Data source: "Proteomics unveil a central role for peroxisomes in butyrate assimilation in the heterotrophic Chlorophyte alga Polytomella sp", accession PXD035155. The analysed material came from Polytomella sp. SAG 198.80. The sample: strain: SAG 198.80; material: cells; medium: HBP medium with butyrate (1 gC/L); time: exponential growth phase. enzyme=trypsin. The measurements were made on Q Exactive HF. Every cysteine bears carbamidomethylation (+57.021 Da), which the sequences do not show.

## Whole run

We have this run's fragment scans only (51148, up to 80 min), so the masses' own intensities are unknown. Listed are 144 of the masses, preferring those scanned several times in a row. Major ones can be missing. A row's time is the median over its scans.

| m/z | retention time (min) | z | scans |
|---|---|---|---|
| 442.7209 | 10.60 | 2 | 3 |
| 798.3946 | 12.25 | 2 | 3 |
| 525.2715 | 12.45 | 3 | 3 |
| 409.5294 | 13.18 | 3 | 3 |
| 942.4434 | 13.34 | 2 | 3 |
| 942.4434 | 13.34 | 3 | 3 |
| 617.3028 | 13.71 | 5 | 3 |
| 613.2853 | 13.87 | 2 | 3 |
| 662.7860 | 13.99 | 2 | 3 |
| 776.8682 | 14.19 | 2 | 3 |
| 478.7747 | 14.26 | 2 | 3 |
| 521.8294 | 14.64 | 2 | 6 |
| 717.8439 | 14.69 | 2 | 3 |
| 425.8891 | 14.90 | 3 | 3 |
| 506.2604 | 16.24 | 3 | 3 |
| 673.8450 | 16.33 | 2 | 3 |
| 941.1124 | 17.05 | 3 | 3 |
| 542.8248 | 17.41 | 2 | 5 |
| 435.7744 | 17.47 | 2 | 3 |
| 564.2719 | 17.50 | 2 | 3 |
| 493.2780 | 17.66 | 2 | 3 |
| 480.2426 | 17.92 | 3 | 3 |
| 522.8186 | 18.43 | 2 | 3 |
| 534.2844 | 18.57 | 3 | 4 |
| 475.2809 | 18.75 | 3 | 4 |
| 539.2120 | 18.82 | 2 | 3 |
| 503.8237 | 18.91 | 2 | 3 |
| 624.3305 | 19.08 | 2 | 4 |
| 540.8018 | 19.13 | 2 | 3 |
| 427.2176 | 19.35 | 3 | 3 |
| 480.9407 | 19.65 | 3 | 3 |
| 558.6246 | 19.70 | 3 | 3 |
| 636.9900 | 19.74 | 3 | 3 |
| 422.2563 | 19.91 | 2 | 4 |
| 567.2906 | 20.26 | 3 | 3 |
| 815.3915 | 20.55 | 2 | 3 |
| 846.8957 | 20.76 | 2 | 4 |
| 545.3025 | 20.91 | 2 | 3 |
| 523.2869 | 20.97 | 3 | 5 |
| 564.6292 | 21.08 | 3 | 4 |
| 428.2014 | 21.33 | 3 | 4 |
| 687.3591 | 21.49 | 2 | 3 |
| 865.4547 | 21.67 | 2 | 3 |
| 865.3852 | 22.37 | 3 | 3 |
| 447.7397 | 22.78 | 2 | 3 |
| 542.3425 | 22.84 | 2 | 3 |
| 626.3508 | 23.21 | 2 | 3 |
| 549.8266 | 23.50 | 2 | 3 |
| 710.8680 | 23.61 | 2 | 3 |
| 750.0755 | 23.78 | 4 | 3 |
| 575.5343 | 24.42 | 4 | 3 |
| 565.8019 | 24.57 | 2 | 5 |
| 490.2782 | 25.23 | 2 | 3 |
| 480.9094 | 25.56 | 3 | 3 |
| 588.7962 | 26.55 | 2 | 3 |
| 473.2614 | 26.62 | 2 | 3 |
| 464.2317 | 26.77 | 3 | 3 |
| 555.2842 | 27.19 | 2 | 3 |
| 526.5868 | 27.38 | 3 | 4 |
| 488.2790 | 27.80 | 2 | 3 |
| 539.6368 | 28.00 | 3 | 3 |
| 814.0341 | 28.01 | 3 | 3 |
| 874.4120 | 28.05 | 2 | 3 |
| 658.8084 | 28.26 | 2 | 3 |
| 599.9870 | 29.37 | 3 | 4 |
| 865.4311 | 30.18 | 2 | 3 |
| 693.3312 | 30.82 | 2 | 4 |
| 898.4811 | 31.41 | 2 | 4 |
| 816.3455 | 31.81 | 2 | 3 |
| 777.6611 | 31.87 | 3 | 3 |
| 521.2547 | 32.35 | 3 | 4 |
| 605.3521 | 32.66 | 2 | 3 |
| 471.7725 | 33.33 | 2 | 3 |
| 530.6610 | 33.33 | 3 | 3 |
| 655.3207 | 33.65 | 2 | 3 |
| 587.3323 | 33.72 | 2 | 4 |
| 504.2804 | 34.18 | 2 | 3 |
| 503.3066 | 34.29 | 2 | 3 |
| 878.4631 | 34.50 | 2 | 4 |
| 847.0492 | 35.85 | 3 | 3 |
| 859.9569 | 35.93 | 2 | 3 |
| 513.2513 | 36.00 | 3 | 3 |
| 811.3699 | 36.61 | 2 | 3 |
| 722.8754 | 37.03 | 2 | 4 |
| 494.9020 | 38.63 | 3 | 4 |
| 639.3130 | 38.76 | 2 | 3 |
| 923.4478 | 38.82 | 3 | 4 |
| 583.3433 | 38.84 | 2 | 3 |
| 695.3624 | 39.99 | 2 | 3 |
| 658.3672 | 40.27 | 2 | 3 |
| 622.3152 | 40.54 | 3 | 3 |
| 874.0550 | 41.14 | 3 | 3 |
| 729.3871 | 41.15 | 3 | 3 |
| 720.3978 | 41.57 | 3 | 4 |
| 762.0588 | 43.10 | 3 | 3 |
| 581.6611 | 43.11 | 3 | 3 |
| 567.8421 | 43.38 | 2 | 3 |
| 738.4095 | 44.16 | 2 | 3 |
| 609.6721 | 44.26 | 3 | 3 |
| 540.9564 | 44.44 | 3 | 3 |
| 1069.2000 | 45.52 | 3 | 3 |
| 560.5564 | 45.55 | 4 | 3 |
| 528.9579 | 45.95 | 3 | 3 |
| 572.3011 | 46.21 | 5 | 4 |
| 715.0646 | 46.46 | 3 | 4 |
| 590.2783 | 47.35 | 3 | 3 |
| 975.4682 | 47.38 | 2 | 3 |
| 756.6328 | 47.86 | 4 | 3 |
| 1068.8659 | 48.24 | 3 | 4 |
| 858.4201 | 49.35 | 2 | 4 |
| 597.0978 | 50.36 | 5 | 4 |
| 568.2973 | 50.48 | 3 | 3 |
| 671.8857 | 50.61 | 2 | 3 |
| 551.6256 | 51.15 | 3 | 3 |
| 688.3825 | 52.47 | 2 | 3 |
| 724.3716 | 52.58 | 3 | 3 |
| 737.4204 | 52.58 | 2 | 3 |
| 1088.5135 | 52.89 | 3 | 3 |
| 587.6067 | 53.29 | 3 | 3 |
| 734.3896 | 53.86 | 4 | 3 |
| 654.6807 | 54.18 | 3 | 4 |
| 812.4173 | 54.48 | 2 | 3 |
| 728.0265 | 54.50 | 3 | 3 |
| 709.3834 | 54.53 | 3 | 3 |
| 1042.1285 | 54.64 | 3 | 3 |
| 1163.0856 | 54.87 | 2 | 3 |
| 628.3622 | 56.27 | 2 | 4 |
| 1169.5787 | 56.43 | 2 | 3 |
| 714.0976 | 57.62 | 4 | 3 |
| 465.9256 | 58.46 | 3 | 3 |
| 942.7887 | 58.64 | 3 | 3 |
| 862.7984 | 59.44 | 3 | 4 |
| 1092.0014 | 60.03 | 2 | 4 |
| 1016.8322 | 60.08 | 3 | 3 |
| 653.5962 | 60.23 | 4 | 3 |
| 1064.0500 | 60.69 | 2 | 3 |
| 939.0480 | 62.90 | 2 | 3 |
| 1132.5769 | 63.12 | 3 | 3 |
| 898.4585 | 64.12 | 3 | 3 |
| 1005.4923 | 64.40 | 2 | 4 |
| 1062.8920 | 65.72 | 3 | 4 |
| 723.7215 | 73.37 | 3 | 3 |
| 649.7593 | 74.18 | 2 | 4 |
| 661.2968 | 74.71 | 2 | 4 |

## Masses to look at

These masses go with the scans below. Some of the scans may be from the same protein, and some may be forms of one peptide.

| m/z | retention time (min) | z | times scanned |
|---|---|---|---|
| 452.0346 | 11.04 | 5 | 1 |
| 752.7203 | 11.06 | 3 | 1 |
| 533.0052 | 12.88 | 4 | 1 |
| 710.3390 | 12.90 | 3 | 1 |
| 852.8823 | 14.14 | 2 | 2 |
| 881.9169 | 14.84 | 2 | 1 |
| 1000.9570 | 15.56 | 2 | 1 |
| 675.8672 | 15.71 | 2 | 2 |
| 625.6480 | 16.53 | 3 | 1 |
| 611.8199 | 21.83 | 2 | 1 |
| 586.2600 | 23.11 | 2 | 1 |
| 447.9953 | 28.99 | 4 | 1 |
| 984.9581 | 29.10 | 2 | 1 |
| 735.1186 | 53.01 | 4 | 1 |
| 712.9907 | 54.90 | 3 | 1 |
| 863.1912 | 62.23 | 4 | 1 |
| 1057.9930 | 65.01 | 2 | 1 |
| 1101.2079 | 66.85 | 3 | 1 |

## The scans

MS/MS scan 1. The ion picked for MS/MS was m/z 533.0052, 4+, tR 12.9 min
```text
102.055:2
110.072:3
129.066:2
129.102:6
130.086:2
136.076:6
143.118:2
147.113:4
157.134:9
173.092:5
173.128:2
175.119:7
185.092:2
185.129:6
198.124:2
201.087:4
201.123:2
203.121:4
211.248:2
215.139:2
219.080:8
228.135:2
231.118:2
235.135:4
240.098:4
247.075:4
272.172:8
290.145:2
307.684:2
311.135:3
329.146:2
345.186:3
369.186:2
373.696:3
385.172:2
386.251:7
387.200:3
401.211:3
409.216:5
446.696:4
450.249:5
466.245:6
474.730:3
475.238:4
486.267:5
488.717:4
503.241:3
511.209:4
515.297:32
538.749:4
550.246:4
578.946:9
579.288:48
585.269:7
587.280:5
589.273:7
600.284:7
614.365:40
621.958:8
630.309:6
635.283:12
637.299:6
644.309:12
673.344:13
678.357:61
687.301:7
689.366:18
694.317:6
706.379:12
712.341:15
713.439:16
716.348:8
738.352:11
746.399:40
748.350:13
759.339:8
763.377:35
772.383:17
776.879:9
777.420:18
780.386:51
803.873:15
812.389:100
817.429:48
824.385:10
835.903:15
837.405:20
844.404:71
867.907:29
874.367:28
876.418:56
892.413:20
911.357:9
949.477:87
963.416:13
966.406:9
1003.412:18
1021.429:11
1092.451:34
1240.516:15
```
Best candidate: LAEQAERYDEM[Oxidation]VVEM[Oxidation]RK - 0.99
Protein: 14-3-3 domain-containing protein (PPAR00522_LOCUS3004, A0A7S0YEX3, Polytomella parva)
Annotation: 102.055 = Imm-E, 129.102 = y1-H2O, 130.086 = y1-NH3, 136.076 = Imm-Y, 147.113 = y1, 157.134 = a2, 185.129 = b2, 290.145 = y4++, 311.135 = AEQ-H2O internal, 329.146 = AEQ internal, 386.251 = y3-CH4SO, 450.249 = y3, 538.749 = b9++, 579.288 = y4, 678.357 = y5, 777.420 = y6, 780.386 = b7-H2O, 812.389 = y13-CH4SO++, 844.404 = y13++

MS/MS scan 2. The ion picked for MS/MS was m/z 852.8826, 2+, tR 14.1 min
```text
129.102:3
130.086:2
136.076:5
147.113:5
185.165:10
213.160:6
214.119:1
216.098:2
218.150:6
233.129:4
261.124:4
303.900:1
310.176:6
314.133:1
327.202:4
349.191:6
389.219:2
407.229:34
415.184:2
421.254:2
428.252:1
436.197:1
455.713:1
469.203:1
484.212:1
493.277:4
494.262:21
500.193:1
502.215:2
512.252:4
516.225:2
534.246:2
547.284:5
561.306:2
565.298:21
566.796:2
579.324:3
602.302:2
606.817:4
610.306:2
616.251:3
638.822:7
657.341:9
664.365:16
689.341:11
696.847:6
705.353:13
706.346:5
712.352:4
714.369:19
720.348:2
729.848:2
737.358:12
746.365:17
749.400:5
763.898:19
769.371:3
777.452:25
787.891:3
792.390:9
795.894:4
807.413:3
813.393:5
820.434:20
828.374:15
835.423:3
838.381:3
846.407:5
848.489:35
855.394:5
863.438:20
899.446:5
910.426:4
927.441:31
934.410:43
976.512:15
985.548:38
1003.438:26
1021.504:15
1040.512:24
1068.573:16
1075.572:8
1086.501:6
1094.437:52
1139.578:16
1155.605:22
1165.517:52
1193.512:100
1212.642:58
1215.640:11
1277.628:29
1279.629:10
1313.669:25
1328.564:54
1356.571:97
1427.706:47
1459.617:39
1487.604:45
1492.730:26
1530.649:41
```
Best candidate: [Acetyl]-STTTTREDCVYMAK - 0.99
Protein: 14-3-3 domain-containing protein (PPAR00522_LOCUS3004, A0A7S0YEX3, Polytomella parva)
Annotation: 129.102 = y1-H2O, 130.086 = y1-NH3, 136.076 = Imm-Y, 147.113 = y1, 218.150 = y2, 314.133 = b3-H2O, 349.191 = y3, 415.184 = b4-H2O, 512.252 = y4, 516.225 = b5-H2O, 534.246 = b5, 934.410 = b8, 1094.437 = b9, 1165.517 = a10, 1193.512 = b10, 1356.571 = b11, 1459.617 = a12, 1487.604 = b12

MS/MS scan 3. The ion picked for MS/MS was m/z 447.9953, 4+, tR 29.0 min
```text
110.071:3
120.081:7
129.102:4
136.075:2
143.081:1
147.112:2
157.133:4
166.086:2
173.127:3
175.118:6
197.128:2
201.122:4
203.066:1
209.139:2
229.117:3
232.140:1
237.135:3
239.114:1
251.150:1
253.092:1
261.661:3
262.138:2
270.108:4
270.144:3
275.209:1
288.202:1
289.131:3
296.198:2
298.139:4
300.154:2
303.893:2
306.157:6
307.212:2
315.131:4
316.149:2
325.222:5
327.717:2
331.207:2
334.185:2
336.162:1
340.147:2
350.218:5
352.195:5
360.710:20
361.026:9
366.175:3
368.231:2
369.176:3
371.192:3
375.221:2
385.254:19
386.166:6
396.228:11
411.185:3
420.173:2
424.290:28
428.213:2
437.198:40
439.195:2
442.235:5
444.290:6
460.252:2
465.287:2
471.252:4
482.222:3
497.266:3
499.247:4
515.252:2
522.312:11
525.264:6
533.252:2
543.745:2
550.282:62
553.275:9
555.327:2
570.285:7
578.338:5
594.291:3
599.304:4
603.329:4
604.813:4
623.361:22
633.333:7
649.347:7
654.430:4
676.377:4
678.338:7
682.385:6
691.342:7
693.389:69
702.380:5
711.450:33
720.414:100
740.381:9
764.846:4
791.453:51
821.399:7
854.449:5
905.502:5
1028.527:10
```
Best candidate: AAQDIALDSLAPTHPIR - 0.99
Protein: 14-3-3 domain-containing protein (PPAR00522_LOCUS3004, A0A7S0YEX3, Polytomella parva)
Annotation: 110.071 = Imm-H, 143.081 = b2, 173.127 = SL-CO internal, 175.118 = y1, 201.122 = SL internal, 203.066 = DS internal, 229.117 = DI internal, 239.114 = TH internal, 261.661 = y4++, 270.144 = APT internal, 288.202 = y2, 298.139 = LDS-H2O internal, 300.154 = DIA internal, 315.131 = AQD internal, 316.149 = LDS internal, 352.195 = y6-NH3++, 360.710 = y6++, 368.231 = y3-NH3, 385.254 = y3, 386.166 = b4, 396.228 = y7++, 428.213 = AQDI internal, 471.252 = a5, 482.222 = b5-NH3, 499.247 = b5, 522.312 = y4, 570.285 = b6, 623.361 = y5, 720.414 = y6, 791.453 = y7

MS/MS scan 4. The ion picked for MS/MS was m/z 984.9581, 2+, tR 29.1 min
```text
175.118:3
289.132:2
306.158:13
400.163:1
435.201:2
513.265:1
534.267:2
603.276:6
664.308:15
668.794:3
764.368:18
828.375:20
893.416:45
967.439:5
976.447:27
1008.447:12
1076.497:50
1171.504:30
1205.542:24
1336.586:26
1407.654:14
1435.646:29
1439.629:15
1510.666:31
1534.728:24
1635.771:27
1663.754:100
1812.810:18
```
Best candidate: LAEQAERYDEMVVEMR - 0.99
Protein: 14-3-3 domain-containing protein (PPAR00522_LOCUS3004, A0A7S0YEX3, Polytomella parva)
Annotation: 175.118 = y1, 289.132 = y2-NH3, 306.158 = y2, 435.201 = y3, 513.265 = b5, 534.267 = y4, 603.276 = b10++, 664.308 = y10++, 668.794 = b11++, 764.368 = y6, 828.375 = y13++, 893.416 = y7, 976.447 = parent-NH3++, 1008.447 = y8, 1076.497 = b9, 1171.504 = y9, 1205.542 = b10, 1336.586 = b11, 1407.654 = a12, 1435.646 = b12, 1439.629 = y11-NH3, 1510.666 = y12-NH3, 1534.728 = b13, 1635.771 = a14, 1663.754 = b14

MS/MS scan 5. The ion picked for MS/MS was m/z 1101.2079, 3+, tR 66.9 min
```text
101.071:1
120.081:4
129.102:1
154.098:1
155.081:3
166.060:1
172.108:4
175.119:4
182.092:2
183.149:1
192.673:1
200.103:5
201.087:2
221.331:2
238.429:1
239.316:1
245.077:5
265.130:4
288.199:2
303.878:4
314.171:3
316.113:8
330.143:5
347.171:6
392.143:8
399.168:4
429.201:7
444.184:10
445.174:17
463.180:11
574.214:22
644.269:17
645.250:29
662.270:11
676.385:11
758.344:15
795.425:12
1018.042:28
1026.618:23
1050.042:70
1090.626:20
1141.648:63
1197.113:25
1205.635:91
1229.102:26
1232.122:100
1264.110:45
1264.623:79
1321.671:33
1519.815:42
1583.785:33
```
Best candidate: QAFDEAIAELDSLGEESYKDSTLIM[Oxidation]QLLR - 0.90
Protein: 14-3-3 domain-containing protein (PPAR00522_LOCUS3004, A0A7S0YEX3, Polytomella parva)
Annotation: 101.071 = a1, 120.081 = Imm-F, 172.108 = a2, 175.119 = y1, 182.092 = b2-H2O, 200.103 = b2, 201.087 = EA internal, 245.077 = DE internal, 288.199 = y2, 314.171 = EAI internal, 316.113 = DEA internal, 330.143 = b3-NH3, 347.171 = b3, 392.143 = FDE internal, 444.184 = b4-H2O, 445.174 = b4-NH3, 463.180 = AFDE internal, 574.214 = b5-NH3, 644.269 = b6-H2O, 645.250 = b6-NH3, 662.270 = b6, 676.385 = y5, 758.344 = b7-NH3, 1018.042 = y18-CH4SO++, 1050.042 = y18++, 1090.626 = y9, 1141.648 = y10-CH4SO, 1205.635 = y10, 1264.110 = y22++

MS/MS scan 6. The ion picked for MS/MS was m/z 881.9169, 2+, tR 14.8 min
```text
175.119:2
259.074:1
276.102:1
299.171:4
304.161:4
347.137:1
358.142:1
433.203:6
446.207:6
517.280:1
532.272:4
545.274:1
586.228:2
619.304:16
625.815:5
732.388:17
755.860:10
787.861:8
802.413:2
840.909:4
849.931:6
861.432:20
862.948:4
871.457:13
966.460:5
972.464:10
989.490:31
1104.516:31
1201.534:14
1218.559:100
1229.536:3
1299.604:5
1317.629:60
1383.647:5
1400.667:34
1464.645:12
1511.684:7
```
Best candidate: VAQM[Oxidation]VNDQELSVEER - 0.99
Protein: 14-3-3 domain-containing protein (PPAR00522_LOCUS3004, A0A7S0YEX3, Polytomella parva)
Annotation: 175.119 = y1, 276.102 = QM[Oxidation] internal, 299.171 = b3, 304.161 = y2, 347.137 = AQM[Oxidation] internal, 433.203 = y3, 446.207 = b4, 517.280 = a5, 532.272 = y4, 545.274 = b5, 619.304 = y5, 732.388 = y6, 787.861 = y13-H2O++, 861.432 = y7, 972.464 = y8-NH3, 989.490 = y8, 1104.516 = y9, 1201.534 = y10-NH3, 1218.559 = y10, 1317.629 = y11, 1400.667 = y12-CH4SO

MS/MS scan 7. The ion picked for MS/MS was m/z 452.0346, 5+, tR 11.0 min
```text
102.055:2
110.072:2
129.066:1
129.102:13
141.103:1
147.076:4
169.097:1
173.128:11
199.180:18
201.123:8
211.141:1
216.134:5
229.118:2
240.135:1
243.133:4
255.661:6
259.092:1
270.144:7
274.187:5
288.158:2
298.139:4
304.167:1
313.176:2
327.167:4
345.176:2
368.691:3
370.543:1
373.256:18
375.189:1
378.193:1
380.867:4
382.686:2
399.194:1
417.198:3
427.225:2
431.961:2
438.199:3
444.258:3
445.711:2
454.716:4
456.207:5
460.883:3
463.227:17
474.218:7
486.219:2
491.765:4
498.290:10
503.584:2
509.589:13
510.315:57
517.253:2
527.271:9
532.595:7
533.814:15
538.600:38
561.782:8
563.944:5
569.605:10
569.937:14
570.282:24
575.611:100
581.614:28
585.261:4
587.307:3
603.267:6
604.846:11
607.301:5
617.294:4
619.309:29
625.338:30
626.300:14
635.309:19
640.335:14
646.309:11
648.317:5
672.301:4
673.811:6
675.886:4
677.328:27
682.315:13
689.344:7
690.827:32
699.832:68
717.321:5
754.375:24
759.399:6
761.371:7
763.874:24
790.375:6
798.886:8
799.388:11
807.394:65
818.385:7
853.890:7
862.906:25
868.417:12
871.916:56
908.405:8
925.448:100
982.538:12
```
Best candidate: IISSIESKEESKGNEDHVVR - 0.99
Protein: 14-3-3 domain-containing protein (PPAR00522_LOCUS3004, A0A7S0YEX3, Polytomella parva)
Annotation: 102.055 = Imm-E, 110.072 = Imm-H, 173.128 = IS-CO internal, 199.180 = a2, 201.123 = IS internal, 216.134 = SK internal, 243.133 = IE internal, 255.661 = y4++, 259.092 = EE internal, 274.187 = y2, 304.167 = y5-H2O++, 313.176 = y5++, 327.167 = ESK-H2O internal, 345.176 = ESK internal, 368.691 = y6-H2O++, 373.256 = y3, 380.867 = y10+++, 417.198 = SSIE internal, 454.716 = y8-NH3++, 463.227 = y8++, 474.218 = ESKE internal, 509.589 = y13+++, 510.315 = y4, 527.271 = y9++, 538.600 = y14+++, 561.782 = y10-H2O++, 581.614 = y15+++, 619.309 = y16+++, 625.338 = y5, 626.300 = y11-H2O++, 635.309 = y11++, 648.317 = y17+++, 677.328 = y18+++, 690.827 = y12-H2O++, 699.832 = y12++, 754.375 = y6, 763.874 = y13++, 798.886 = y14-NH3++, 799.388 = y14-NH3++ 13C, 807.394 = y14++, 862.906 = y15-H2O++, 868.417 = y7, 871.916 = y15++, 925.448 = y8

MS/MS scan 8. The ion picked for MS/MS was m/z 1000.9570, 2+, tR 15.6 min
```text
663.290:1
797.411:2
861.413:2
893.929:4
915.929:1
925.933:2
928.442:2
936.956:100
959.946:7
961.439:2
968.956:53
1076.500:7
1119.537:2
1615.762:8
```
Best candidate: LAEQAERYDEM[Oxidation]VVEM[Oxidation]R - 0.60 or something else - 0.40
Protein: 14-3-3 domain-containing protein (PPAR00522_LOCUS3004, A0A7S0YEX3, Polytomella parva), if the peptide is right
Annotation: 861.413 = y7-CH4SO, 968.956 = parent-CH4SO++, 1076.500 = b9, 1615.762 = b14-CH4SO

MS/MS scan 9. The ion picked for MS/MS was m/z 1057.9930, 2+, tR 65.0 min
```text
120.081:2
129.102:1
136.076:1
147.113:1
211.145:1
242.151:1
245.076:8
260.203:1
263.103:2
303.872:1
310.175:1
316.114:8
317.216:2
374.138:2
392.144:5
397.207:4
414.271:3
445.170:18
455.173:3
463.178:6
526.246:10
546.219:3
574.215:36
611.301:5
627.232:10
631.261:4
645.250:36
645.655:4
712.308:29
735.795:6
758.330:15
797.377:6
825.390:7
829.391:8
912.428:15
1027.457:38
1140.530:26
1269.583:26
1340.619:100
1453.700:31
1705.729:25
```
Best candidate: QAFDEAIAELDSLGEESYK - 0.99
Protein: 14-3-3 domain-containing protein (PPAR00522_LOCUS3004, A0A7S0YEX3, Polytomella parva)
Annotation: 120.081 = Imm-F, 129.102 = y1-H2O, 136.076 = Imm-Y, 147.113 = y1, 245.076 = DE internal, 263.103 = FD internal, 310.175 = y2, 316.114 = DEA internal, 392.144 = FDE internal, 397.207 = y3, 445.170 = b4-NH3, 463.178 = AFDE internal, 526.246 = y4, 574.215 = b5-NH3, 645.250 = b6-NH3, 712.308 = y6, 758.330 = b7-NH3, 825.390 = y7, 912.428 = y8, 1027.457 = y9, 1140.530 = y10, 1269.583 = y11, 1340.619 = y12, 1453.700 = y13

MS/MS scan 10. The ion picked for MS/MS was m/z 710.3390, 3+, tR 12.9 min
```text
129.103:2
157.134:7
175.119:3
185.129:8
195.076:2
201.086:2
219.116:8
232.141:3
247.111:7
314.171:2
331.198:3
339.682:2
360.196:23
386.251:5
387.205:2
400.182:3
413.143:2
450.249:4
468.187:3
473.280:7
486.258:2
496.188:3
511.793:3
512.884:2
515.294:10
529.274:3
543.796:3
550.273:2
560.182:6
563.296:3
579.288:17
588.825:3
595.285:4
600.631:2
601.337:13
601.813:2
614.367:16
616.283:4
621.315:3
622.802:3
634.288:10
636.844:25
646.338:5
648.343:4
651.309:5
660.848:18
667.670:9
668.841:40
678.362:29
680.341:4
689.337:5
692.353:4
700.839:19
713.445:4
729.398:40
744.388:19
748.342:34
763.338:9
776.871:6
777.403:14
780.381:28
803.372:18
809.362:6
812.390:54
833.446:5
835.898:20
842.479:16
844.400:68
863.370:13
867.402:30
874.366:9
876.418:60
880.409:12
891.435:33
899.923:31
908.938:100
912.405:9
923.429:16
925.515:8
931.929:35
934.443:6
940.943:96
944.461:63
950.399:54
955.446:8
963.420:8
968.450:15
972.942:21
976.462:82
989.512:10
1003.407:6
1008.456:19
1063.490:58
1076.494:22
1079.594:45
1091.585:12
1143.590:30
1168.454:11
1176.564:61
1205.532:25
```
Same neutral mass as scan 1, in a different charge state and at about the same time. Shared peaks include scan 1's b2, y3, y4, y5 and y13++.
Best candidate: LAEQAERYDEM[Oxidation]VVEM[Oxidation]RK - 0.99
Protein: 14-3-3 domain-containing protein (PPAR00522_LOCUS3004, A0A7S0YEX3, Polytomella parva)
Annotation: 129.103 = y1-H2O, 157.134 = a2, 185.129 = b2, 314.171 = b3, 339.682 = y5++, 386.251 = y3-CH4SO, 450.249 = y3, 515.294 = y4-CH4SO, 579.288 = y4, 678.362 = y5, 812.390 = y13-CH4SO++, 844.400 = y13++, 899.923 = y14-NH3++, 940.943 = y15-CH4SO++, 944.461 = b8-NH3, 972.942 = y15++, 976.462 = y16-CH4SO++, 989.512 = y8-CH4SO, 1008.456 = y16++, 1076.494 = b9, 1205.532 = b10

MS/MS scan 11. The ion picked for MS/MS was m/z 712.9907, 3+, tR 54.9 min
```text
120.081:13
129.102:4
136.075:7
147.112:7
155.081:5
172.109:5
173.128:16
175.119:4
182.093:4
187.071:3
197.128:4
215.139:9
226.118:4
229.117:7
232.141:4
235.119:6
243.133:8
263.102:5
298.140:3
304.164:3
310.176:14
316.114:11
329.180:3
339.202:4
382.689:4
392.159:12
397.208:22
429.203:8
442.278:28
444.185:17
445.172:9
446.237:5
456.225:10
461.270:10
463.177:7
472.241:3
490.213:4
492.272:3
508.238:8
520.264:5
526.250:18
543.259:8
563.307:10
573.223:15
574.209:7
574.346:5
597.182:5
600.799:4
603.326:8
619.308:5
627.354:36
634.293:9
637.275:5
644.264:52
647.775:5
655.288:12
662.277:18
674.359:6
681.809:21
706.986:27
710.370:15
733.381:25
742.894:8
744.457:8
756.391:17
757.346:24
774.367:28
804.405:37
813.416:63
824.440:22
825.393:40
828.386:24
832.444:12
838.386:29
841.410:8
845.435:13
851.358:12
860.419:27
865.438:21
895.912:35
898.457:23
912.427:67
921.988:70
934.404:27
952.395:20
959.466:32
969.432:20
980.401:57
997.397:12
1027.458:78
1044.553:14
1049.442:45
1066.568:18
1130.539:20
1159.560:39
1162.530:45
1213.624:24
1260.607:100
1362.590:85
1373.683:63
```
Relative to scan 9, this peptide measures about 21.98 Da heavier. The peaks in common include scan 9's y1, y2, y3, y4, y7 and y8. Shifted by that mass: that scan's y9 to 1049.442, y10 to 1162.530, y12 to 1362.590.
Best candidate: QAFDEAIAELDSLGEESYK plus a sodium ion in place of a proton (+21.982 Da), site not determined - 0.90
Protein: 14-3-3 domain-containing protein (PPAR00522_LOCUS3004, A0A7S0YEX3, Polytomella parva)
Annotation: 120.081 = Imm-F, 129.102 = y1-H2O, 136.075 = Imm-Y, 147.112 = y1, 172.109 = a2, 182.093 = b2-H2O, 310.176 = y2, 316.114 = DEA internal, 397.208 = y3, 444.185 = b4-H2O, 445.172 = b4-NH3, 508.238 = y4-H2O, 526.250 = y4, 573.223 = b5-H2O, 574.209 = b5-NH3, 637.275 = y5-H2O, 644.264 = b6-H2O, 655.288 = y5, 662.277 = b6, 681.809 = y12++, 706.986 = parent-H2O+++, 757.346 = b7-H2O, 825.393 = y7, 828.386 = b8-H2O, 838.386 = y15++, 895.912 = y16++, 912.427 = y8, 969.432 = y17++, 1049.442 = y9, 1162.530 = y10, 1362.590 = y12

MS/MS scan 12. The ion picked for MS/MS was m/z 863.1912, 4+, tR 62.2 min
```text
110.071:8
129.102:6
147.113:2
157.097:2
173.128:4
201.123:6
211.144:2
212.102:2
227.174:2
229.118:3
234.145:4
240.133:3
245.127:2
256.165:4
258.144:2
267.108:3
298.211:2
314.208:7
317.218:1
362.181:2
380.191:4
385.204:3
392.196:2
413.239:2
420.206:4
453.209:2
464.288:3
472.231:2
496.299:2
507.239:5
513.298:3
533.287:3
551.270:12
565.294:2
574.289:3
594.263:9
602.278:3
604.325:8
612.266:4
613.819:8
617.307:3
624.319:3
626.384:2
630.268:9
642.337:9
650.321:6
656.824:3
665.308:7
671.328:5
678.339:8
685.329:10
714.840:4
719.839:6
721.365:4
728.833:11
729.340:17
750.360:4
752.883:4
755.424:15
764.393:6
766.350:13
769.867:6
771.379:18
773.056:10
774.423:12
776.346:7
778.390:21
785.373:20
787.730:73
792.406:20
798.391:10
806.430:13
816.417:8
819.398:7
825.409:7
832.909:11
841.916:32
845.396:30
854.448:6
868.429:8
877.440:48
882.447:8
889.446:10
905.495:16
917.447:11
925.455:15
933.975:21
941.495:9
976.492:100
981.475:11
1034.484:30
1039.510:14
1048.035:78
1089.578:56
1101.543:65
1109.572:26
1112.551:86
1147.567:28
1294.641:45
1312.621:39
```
Best candidate: GVVEKELSETCHSILALLDEHLIPTASSGESK - 0.99
Protein: 14-3-3 domain-containing protein (PPAR00522_LOCUS3004, A0A7S0YEX3, Polytomella parva)
Annotation: 110.071 = Imm-H, 129.102 = a2, 147.113 = y1, 157.097 = b2, 173.128 = LS-CO internal, 201.123 = LS internal, 211.144 = IP internal, 227.174 = IL internal, 229.118 = VE internal, 234.145 = y2, 240.133 = EK-H2O internal, 256.165 = b3, 258.144 = EK internal, 267.108 = EH internal, 298.211 = ILA internal, 314.208 = SIL internal, 362.181 = EHL-H2O internal, 380.191 = EHL internal, 385.204 = b4, 413.239 = ALLD internal, 420.206 = y4, 507.239 = y5, 513.298 = b5, 594.263 = y6, 613.819 = y12++, 624.319 = b6-H2O, 642.337 = b6, 665.308 = y7, 678.339 = y13++, 685.329 = b12++, 719.839 = b13-H2O++, 728.833 = b13++, 729.340 = b13++ 13C, 755.424 = b7, 766.350 = y8, 785.373 = b14++, 787.730 = b21+++, 792.406 = y15++, 825.409 = b22+++, 832.909 = b15-H2O++, 841.916 = b15++, 845.396 = y9-H2O, 868.429 = b16-H2O++, 877.440 = b16++, 925.455 = b17-NH3++, 933.975 = b17++, 976.492 = y10, 1039.510 = b19-NH3++, 1048.035 = b19++, 1089.578 = y11, 1109.572 = y21++, 1112.551 = b20++

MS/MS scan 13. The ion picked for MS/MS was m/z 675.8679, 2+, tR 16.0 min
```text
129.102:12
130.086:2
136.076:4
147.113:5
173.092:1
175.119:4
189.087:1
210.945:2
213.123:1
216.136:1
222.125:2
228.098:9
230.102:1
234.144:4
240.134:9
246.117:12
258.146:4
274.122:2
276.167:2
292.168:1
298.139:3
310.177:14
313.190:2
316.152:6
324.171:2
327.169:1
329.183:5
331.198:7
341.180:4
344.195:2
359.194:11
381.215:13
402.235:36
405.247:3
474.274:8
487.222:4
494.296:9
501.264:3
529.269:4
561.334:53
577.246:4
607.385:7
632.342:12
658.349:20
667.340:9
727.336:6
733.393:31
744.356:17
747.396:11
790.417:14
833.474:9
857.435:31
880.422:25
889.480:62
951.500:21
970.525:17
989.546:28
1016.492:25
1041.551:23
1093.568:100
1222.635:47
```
Best candidate: KEAAENTLLAYK - 0.99
Protein: 14-3-3 domain-containing protein (PPAR00522_LOCUS3004, A0A7S0YEX3, Polytomella parva)
Annotation: 129.102 = y1-H2O, 130.086 = y1-NH3, 136.076 = Imm-Y, 147.113 = y1, 240.134 = b2-H2O, 258.146 = b2, 292.168 = y2-H2O, 310.177 = y2, 329.183 = b3, 381.215 = y3, 494.296 = y4, 501.264 = a5, 529.269 = b5, 607.385 = y5, 727.336 = b7-NH3, 744.356 = b7, 857.435 = b8, 951.500 = y8, 970.525 = b9, 1041.551 = b10, 1222.635 = y11

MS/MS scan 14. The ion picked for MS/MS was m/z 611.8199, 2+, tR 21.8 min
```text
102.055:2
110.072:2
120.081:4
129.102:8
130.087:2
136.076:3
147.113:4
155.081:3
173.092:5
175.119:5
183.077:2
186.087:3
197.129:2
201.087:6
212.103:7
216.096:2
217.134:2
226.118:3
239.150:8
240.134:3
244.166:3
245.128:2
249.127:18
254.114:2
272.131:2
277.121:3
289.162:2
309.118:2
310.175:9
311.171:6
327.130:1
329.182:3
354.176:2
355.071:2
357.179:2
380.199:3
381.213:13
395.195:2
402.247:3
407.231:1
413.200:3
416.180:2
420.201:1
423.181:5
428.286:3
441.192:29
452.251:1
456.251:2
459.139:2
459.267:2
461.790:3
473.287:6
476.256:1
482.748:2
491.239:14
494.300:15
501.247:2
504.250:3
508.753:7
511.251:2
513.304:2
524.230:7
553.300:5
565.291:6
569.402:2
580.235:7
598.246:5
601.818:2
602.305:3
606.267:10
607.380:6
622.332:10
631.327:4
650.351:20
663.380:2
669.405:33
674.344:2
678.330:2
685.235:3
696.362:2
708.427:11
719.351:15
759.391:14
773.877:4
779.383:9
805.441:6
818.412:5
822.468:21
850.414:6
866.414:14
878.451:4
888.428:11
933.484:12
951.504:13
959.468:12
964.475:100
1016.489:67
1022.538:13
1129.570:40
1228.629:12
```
Against scan 13, this peptide measures about 128.10 Da lighter. Shared peaks include scan 13's y1, y2, y3, y4, y5 and y8. Shifted by that mass: that scan's b3 to 201.087 (b2 here).
Best candidate: EAAENTLLAYK - 0.99
Protein: 14-3-3 domain-containing protein (PPAR00522_LOCUS3004, A0A7S0YEX3, Polytomella parva)
Annotation: 102.055 = a1, 129.102 = y1-H2O, 130.087 = y1-NH3, 136.076 = Imm-Y, 147.113 = y1, 173.092 = a2, 183.077 = b2-H2O, 201.087 = b2, 254.114 = b3-H2O, 310.175 = y2, 381.213 = y3, 476.256 = y8++, 494.300 = y4, 598.246 = b6-H2O, 607.380 = y5, 708.427 = y6, 805.441 = y7-NH3, 822.468 = y7, 951.504 = y8, 1022.538 = y9

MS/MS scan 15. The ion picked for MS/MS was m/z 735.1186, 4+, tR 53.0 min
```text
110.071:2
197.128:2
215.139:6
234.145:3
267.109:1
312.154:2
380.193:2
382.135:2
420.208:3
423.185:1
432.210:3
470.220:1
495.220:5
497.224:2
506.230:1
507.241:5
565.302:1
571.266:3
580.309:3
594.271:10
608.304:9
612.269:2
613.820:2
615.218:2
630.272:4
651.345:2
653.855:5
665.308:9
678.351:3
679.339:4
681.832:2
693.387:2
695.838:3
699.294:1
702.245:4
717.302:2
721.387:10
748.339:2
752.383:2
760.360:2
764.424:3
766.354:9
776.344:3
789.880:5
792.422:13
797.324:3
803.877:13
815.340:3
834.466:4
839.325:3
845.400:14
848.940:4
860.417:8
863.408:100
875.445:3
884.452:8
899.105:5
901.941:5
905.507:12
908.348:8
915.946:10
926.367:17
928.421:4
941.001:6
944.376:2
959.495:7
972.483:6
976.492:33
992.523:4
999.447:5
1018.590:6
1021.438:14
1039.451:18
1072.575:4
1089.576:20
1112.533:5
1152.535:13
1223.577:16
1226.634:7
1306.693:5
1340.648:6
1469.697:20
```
Relative to scan 12, the neutral mass is about 512.29 Da lighter. Shared peaks include scan 12's y4, y5, y6, y7, y8, y10, y11 and y12++.
Best candidate: ELSETCHSILALLDEHLIPTASSGESK - 0.99
Protein: 14-3-3 domain-containing protein (PPAR00522_LOCUS3004, A0A7S0YEX3, Polytomella parva)
Annotation: 110.071 = Imm-H, 215.139 = a2, 234.145 = y2, 267.109 = EH internal, 312.154 = b3-H2O, 380.193 = EHL internal, 382.135 = DEH internal, 420.208 = y4, 432.210 = y9++, 495.220 = LDEH internal, 507.241 = y5, 594.271 = y6, 613.820 = y12++, 665.308 = y7, 748.339 = y8-H2O, 766.354 = y8, 845.400 = y9-H2O, 848.940 = y16++, 863.408 = y9, 875.445 = y17-H2O++, 884.452 = y17++, 899.105 = y25+++, 926.367 = b8-H2O, 941.001 = y18++, 944.376 = b8, 972.483 = b17-H2O++, 976.492 = y10, 1039.451 = b9-H2O, 1089.576 = y11, 1152.535 = b10-H2O, 1223.577 = b11-H2O, 1226.634 = y12

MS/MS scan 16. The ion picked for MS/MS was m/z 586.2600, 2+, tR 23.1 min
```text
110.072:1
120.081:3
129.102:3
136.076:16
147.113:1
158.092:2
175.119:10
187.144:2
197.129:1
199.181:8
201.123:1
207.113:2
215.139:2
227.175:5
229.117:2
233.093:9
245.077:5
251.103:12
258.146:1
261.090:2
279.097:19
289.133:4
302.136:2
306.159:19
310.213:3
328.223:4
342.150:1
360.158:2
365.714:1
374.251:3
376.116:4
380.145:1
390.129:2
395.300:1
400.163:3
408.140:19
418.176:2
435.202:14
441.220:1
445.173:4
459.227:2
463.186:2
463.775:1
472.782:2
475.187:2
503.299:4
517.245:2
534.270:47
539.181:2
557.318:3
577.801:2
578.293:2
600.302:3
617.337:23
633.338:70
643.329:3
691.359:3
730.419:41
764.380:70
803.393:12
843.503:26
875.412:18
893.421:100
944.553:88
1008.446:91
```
Compared with scan 4, this peptide measures about 797.40 Da lighter. Shared peaks include that scan's y1, y2, y3, y4, y6, y7 and y8. Shifted by that mass: that scan's b9 to 279.097 (b2 here), b10 to 408.140 (b3 here), b11 to 539.181 (b4 here).
Best candidate: YDEMVVEMR - 0.99
Protein: 14-3-3 domain-containing protein (PPAR00522_LOCUS3004, A0A7S0YEX3, Polytomella parva)
Annotation: 136.076 = Imm-Y, 158.092 = y1-NH3, 175.119 = y1, 201.123 = VE-CO internal, 229.117 = VE internal, 245.077 = DE internal, 251.103 = a2, 261.090 = b2-H2O, 279.097 = b2, 289.133 = y2-NH3, 306.159 = y2, 342.150 = EMV-H2O internal, 360.158 = EMV internal, 376.116 = DEM internal, 380.145 = a3, 390.129 = b3-H2O, 408.140 = b3, 418.176 = y3-NH3, 435.202 = y3, 459.227 = EMVV internal, 475.187 = DEMV internal, 517.245 = y4-NH3, 534.270 = y4, 539.181 = b4, 633.338 = y5, 764.380 = y6, 875.412 = y7-H2O, 893.421 = y7, 1008.446 = y8
Probably mixed in: LLTLLNEAKR/2 at m/z 585.86, with 227.175 = b2, 328.223 = b3, 374.251 = y3, 617.337 = y5, 730.419 = y6, 843.503 = y7, 944.553 = y8

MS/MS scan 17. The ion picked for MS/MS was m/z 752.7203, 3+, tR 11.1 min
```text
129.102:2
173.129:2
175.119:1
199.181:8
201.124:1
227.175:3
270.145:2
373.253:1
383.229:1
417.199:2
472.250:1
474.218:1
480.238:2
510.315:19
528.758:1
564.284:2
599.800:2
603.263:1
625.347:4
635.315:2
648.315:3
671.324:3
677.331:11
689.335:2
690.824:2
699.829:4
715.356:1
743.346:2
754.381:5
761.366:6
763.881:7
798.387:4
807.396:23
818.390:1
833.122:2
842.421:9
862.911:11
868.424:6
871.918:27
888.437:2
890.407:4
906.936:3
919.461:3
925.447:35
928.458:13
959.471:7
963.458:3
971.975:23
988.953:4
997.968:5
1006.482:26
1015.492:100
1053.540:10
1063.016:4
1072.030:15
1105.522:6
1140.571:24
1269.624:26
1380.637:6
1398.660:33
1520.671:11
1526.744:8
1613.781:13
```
The same neutral mass as scan 7, at another charge and at about the same time. The peaks in common include scan 7's y8, y11++, y12++, y13++, y14++, y15++, y17+++ and y18+++.
Best candidate: IISSIESKEESKGNEDHVVR - 0.99
Protein: 14-3-3 domain-containing protein (PPAR00522_LOCUS3004, A0A7S0YEX3, Polytomella parva)
Annotation: 173.129 = IS-CO internal, 175.119 = y1, 199.181 = a2, 201.124 = IS internal, 227.175 = b2, 373.253 = y3, 383.229 = b4-H2O, 417.199 = SSIE internal, 474.218 = ESKE internal, 510.315 = y4, 625.347 = y5, 635.315 = y11++, 648.315 = y17+++, 677.331 = y18+++, 690.824 = y12-H2O++, 699.829 = y12++, 754.381 = y6, 763.881 = y13++, 798.387 = y14-H2O++, 807.396 = y14++, 862.911 = y15-H2O++, 868.424 = y7, 871.918 = y15++, 919.461 = y16-H2O++, 925.447 = y8, 928.458 = y16++, 963.458 = y17-NH3++, 971.975 = y17++, 1006.482 = y18-H2O++, 1015.492 = y18++, 1053.540 = y9, 1063.016 = y19-H2O++, 1072.030 = y19++, 1140.571 = y10, 1269.624 = y11, 1380.637 = y12-H2O, 1398.660 = y12, 1526.744 = y13, 1613.781 = y14

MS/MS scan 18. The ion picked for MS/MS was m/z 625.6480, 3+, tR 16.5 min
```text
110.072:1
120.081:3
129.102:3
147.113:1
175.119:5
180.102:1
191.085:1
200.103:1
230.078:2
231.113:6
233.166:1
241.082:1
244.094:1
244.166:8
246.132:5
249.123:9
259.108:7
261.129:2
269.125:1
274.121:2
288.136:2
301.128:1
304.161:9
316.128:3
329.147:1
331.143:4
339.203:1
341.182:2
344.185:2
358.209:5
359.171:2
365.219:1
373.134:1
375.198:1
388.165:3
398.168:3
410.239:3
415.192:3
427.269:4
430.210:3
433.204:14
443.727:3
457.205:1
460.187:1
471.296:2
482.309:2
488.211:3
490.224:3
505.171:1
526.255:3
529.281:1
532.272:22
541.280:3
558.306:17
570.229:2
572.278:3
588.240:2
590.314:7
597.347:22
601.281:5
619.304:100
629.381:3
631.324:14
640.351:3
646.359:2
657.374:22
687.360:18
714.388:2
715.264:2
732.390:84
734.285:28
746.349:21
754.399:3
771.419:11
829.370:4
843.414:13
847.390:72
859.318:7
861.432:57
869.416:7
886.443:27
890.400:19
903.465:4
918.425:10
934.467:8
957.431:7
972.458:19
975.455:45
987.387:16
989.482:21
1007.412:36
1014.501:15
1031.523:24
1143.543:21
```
Relative to scan 6, this peptide measures about 112.10 Da heavier. The peaks in common include scan 6's y1, y2, y3, y4, y5, y6, y7 and y8. Moved by the same mass: scan 6's b4 to 558.306 (b5 here), b5 to 657.374 (b6 here).
Best candidate: KVAQMVNDQELSVEER - 0.99
Protein: 14-3-3 domain-containing protein (PPAR00522_LOCUS3004, A0A7S0YEX3, Polytomella parva)
Annotation: 175.119 = y1, 200.103 = AQ internal, 230.078 = ND internal, 244.094 = DQ internal, 304.161 = y2, 329.147 = VND internal, 331.143 = AQM internal, 373.134 = DQE internal, 410.239 = b4-NH3, 415.192 = y3-H2O, 427.269 = b4, 430.210 = VAQM internal, 433.204 = y3, 443.727 = b8++, 457.205 = VNDQ internal, 460.187 = MVND internal, 532.272 = y4, 541.280 = b5-NH3, 558.306 = b5, 572.278 = b10++, 619.304 = y5, 629.381 = a6, 640.351 = b6-NH3, 657.374 = b6, 732.390 = y6, 771.419 = b7, 843.414 = y7-H2O, 861.432 = y7, 869.416 = b8-NH3, 886.443 = b8, 972.458 = y8-NH3, 989.482 = y8, 1014.501 = b9, 1143.543 = b10

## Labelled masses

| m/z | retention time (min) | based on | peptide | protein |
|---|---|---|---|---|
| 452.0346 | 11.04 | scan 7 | IISSIESKEESKGNEDHVVR | 14-3-3 domain-containing protein (A0A7S0YEX3) |
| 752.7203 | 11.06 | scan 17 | IISSIESKEESKGNEDHVVR | 14-3-3 domain-containing protein (A0A7S0YEX3) |
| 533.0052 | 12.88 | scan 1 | LAEQAERYDEM[Oxidation]VVEM[Oxidation]RK | 14-3-3 domain-containing protein (A0A7S0YEX3) |
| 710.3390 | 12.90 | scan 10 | LAEQAERYDEM[Oxidation]VVEM[Oxidation]RK | 14-3-3 domain-containing protein (A0A7S0YEX3) |
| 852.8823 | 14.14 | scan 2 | [Acetyl]-STTTTREDCVYMAK | 14-3-3 domain-containing protein (A0A7S0YEX3) |
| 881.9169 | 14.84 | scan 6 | VAQM[Oxidation]VNDQELSVEER | 14-3-3 domain-containing protein (A0A7S0YEX3) |
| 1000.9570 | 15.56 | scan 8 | LAEQAERYDEM[Oxidation]VVEM[Oxidation]R (uncertain) | 14-3-3 domain-containing protein (A0A7S0YEX3), if the peptide is right |
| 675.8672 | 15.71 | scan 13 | KEAAENTLLAYK | 14-3-3 domain-containing protein (A0A7S0YEX3) |
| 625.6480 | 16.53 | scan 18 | KVAQMVNDQELSVEER | 14-3-3 domain-containing protein (A0A7S0YEX3) |
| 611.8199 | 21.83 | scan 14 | EAAENTLLAYK | 14-3-3 domain-containing protein (A0A7S0YEX3) |
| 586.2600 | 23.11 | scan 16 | YDEMVVEMR | 14-3-3 domain-containing protein (A0A7S0YEX3) |
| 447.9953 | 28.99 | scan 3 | AAQDIALDSLAPTHPIR | 14-3-3 domain-containing protein (A0A7S0YEX3) |
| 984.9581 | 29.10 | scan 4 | LAEQAERYDEMVVEMR | 14-3-3 domain-containing protein (A0A7S0YEX3) |
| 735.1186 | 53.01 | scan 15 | ELSETCHSILALLDEHLIPTASSGESK | 14-3-3 domain-containing protein (A0A7S0YEX3) |
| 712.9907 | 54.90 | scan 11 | QAFDEAIAELDSLGEESYK with a sodium ion in place of a proton (+21.982 Da) (unlocalised) | 14-3-3 domain-containing protein (A0A7S0YEX3) |
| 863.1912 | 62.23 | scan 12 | GVVEKELSETCHSILALLDEHLIPTASSGESK | 14-3-3 domain-containing protein (A0A7S0YEX3) |
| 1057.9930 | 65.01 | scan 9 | QAFDEAIAELDSLGEESYK | 14-3-3 domain-containing protein (A0A7S0YEX3) |
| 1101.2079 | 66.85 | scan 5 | QAFDEAIAELDSLGEESYKDSTLIM[Oxidation]QLLR | 14-3-3 domain-containing protein (A0A7S0YEX3) |

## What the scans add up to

- Scans 1, 2, 3, 4, 5, 6, 7, 9, 10, 11, 12, 13, 14, 15, 16, 17 and 18: 14 peptides of 14-3-3 domain-containing protein (PPAR00522_LOCUS3004, A0A7S0YEX3, Polytomella parva). These scans cover residues 2-47, 67-86, 92-123, 147-175 and 202-230 of its 259 residues. Scan 8 may belong here too.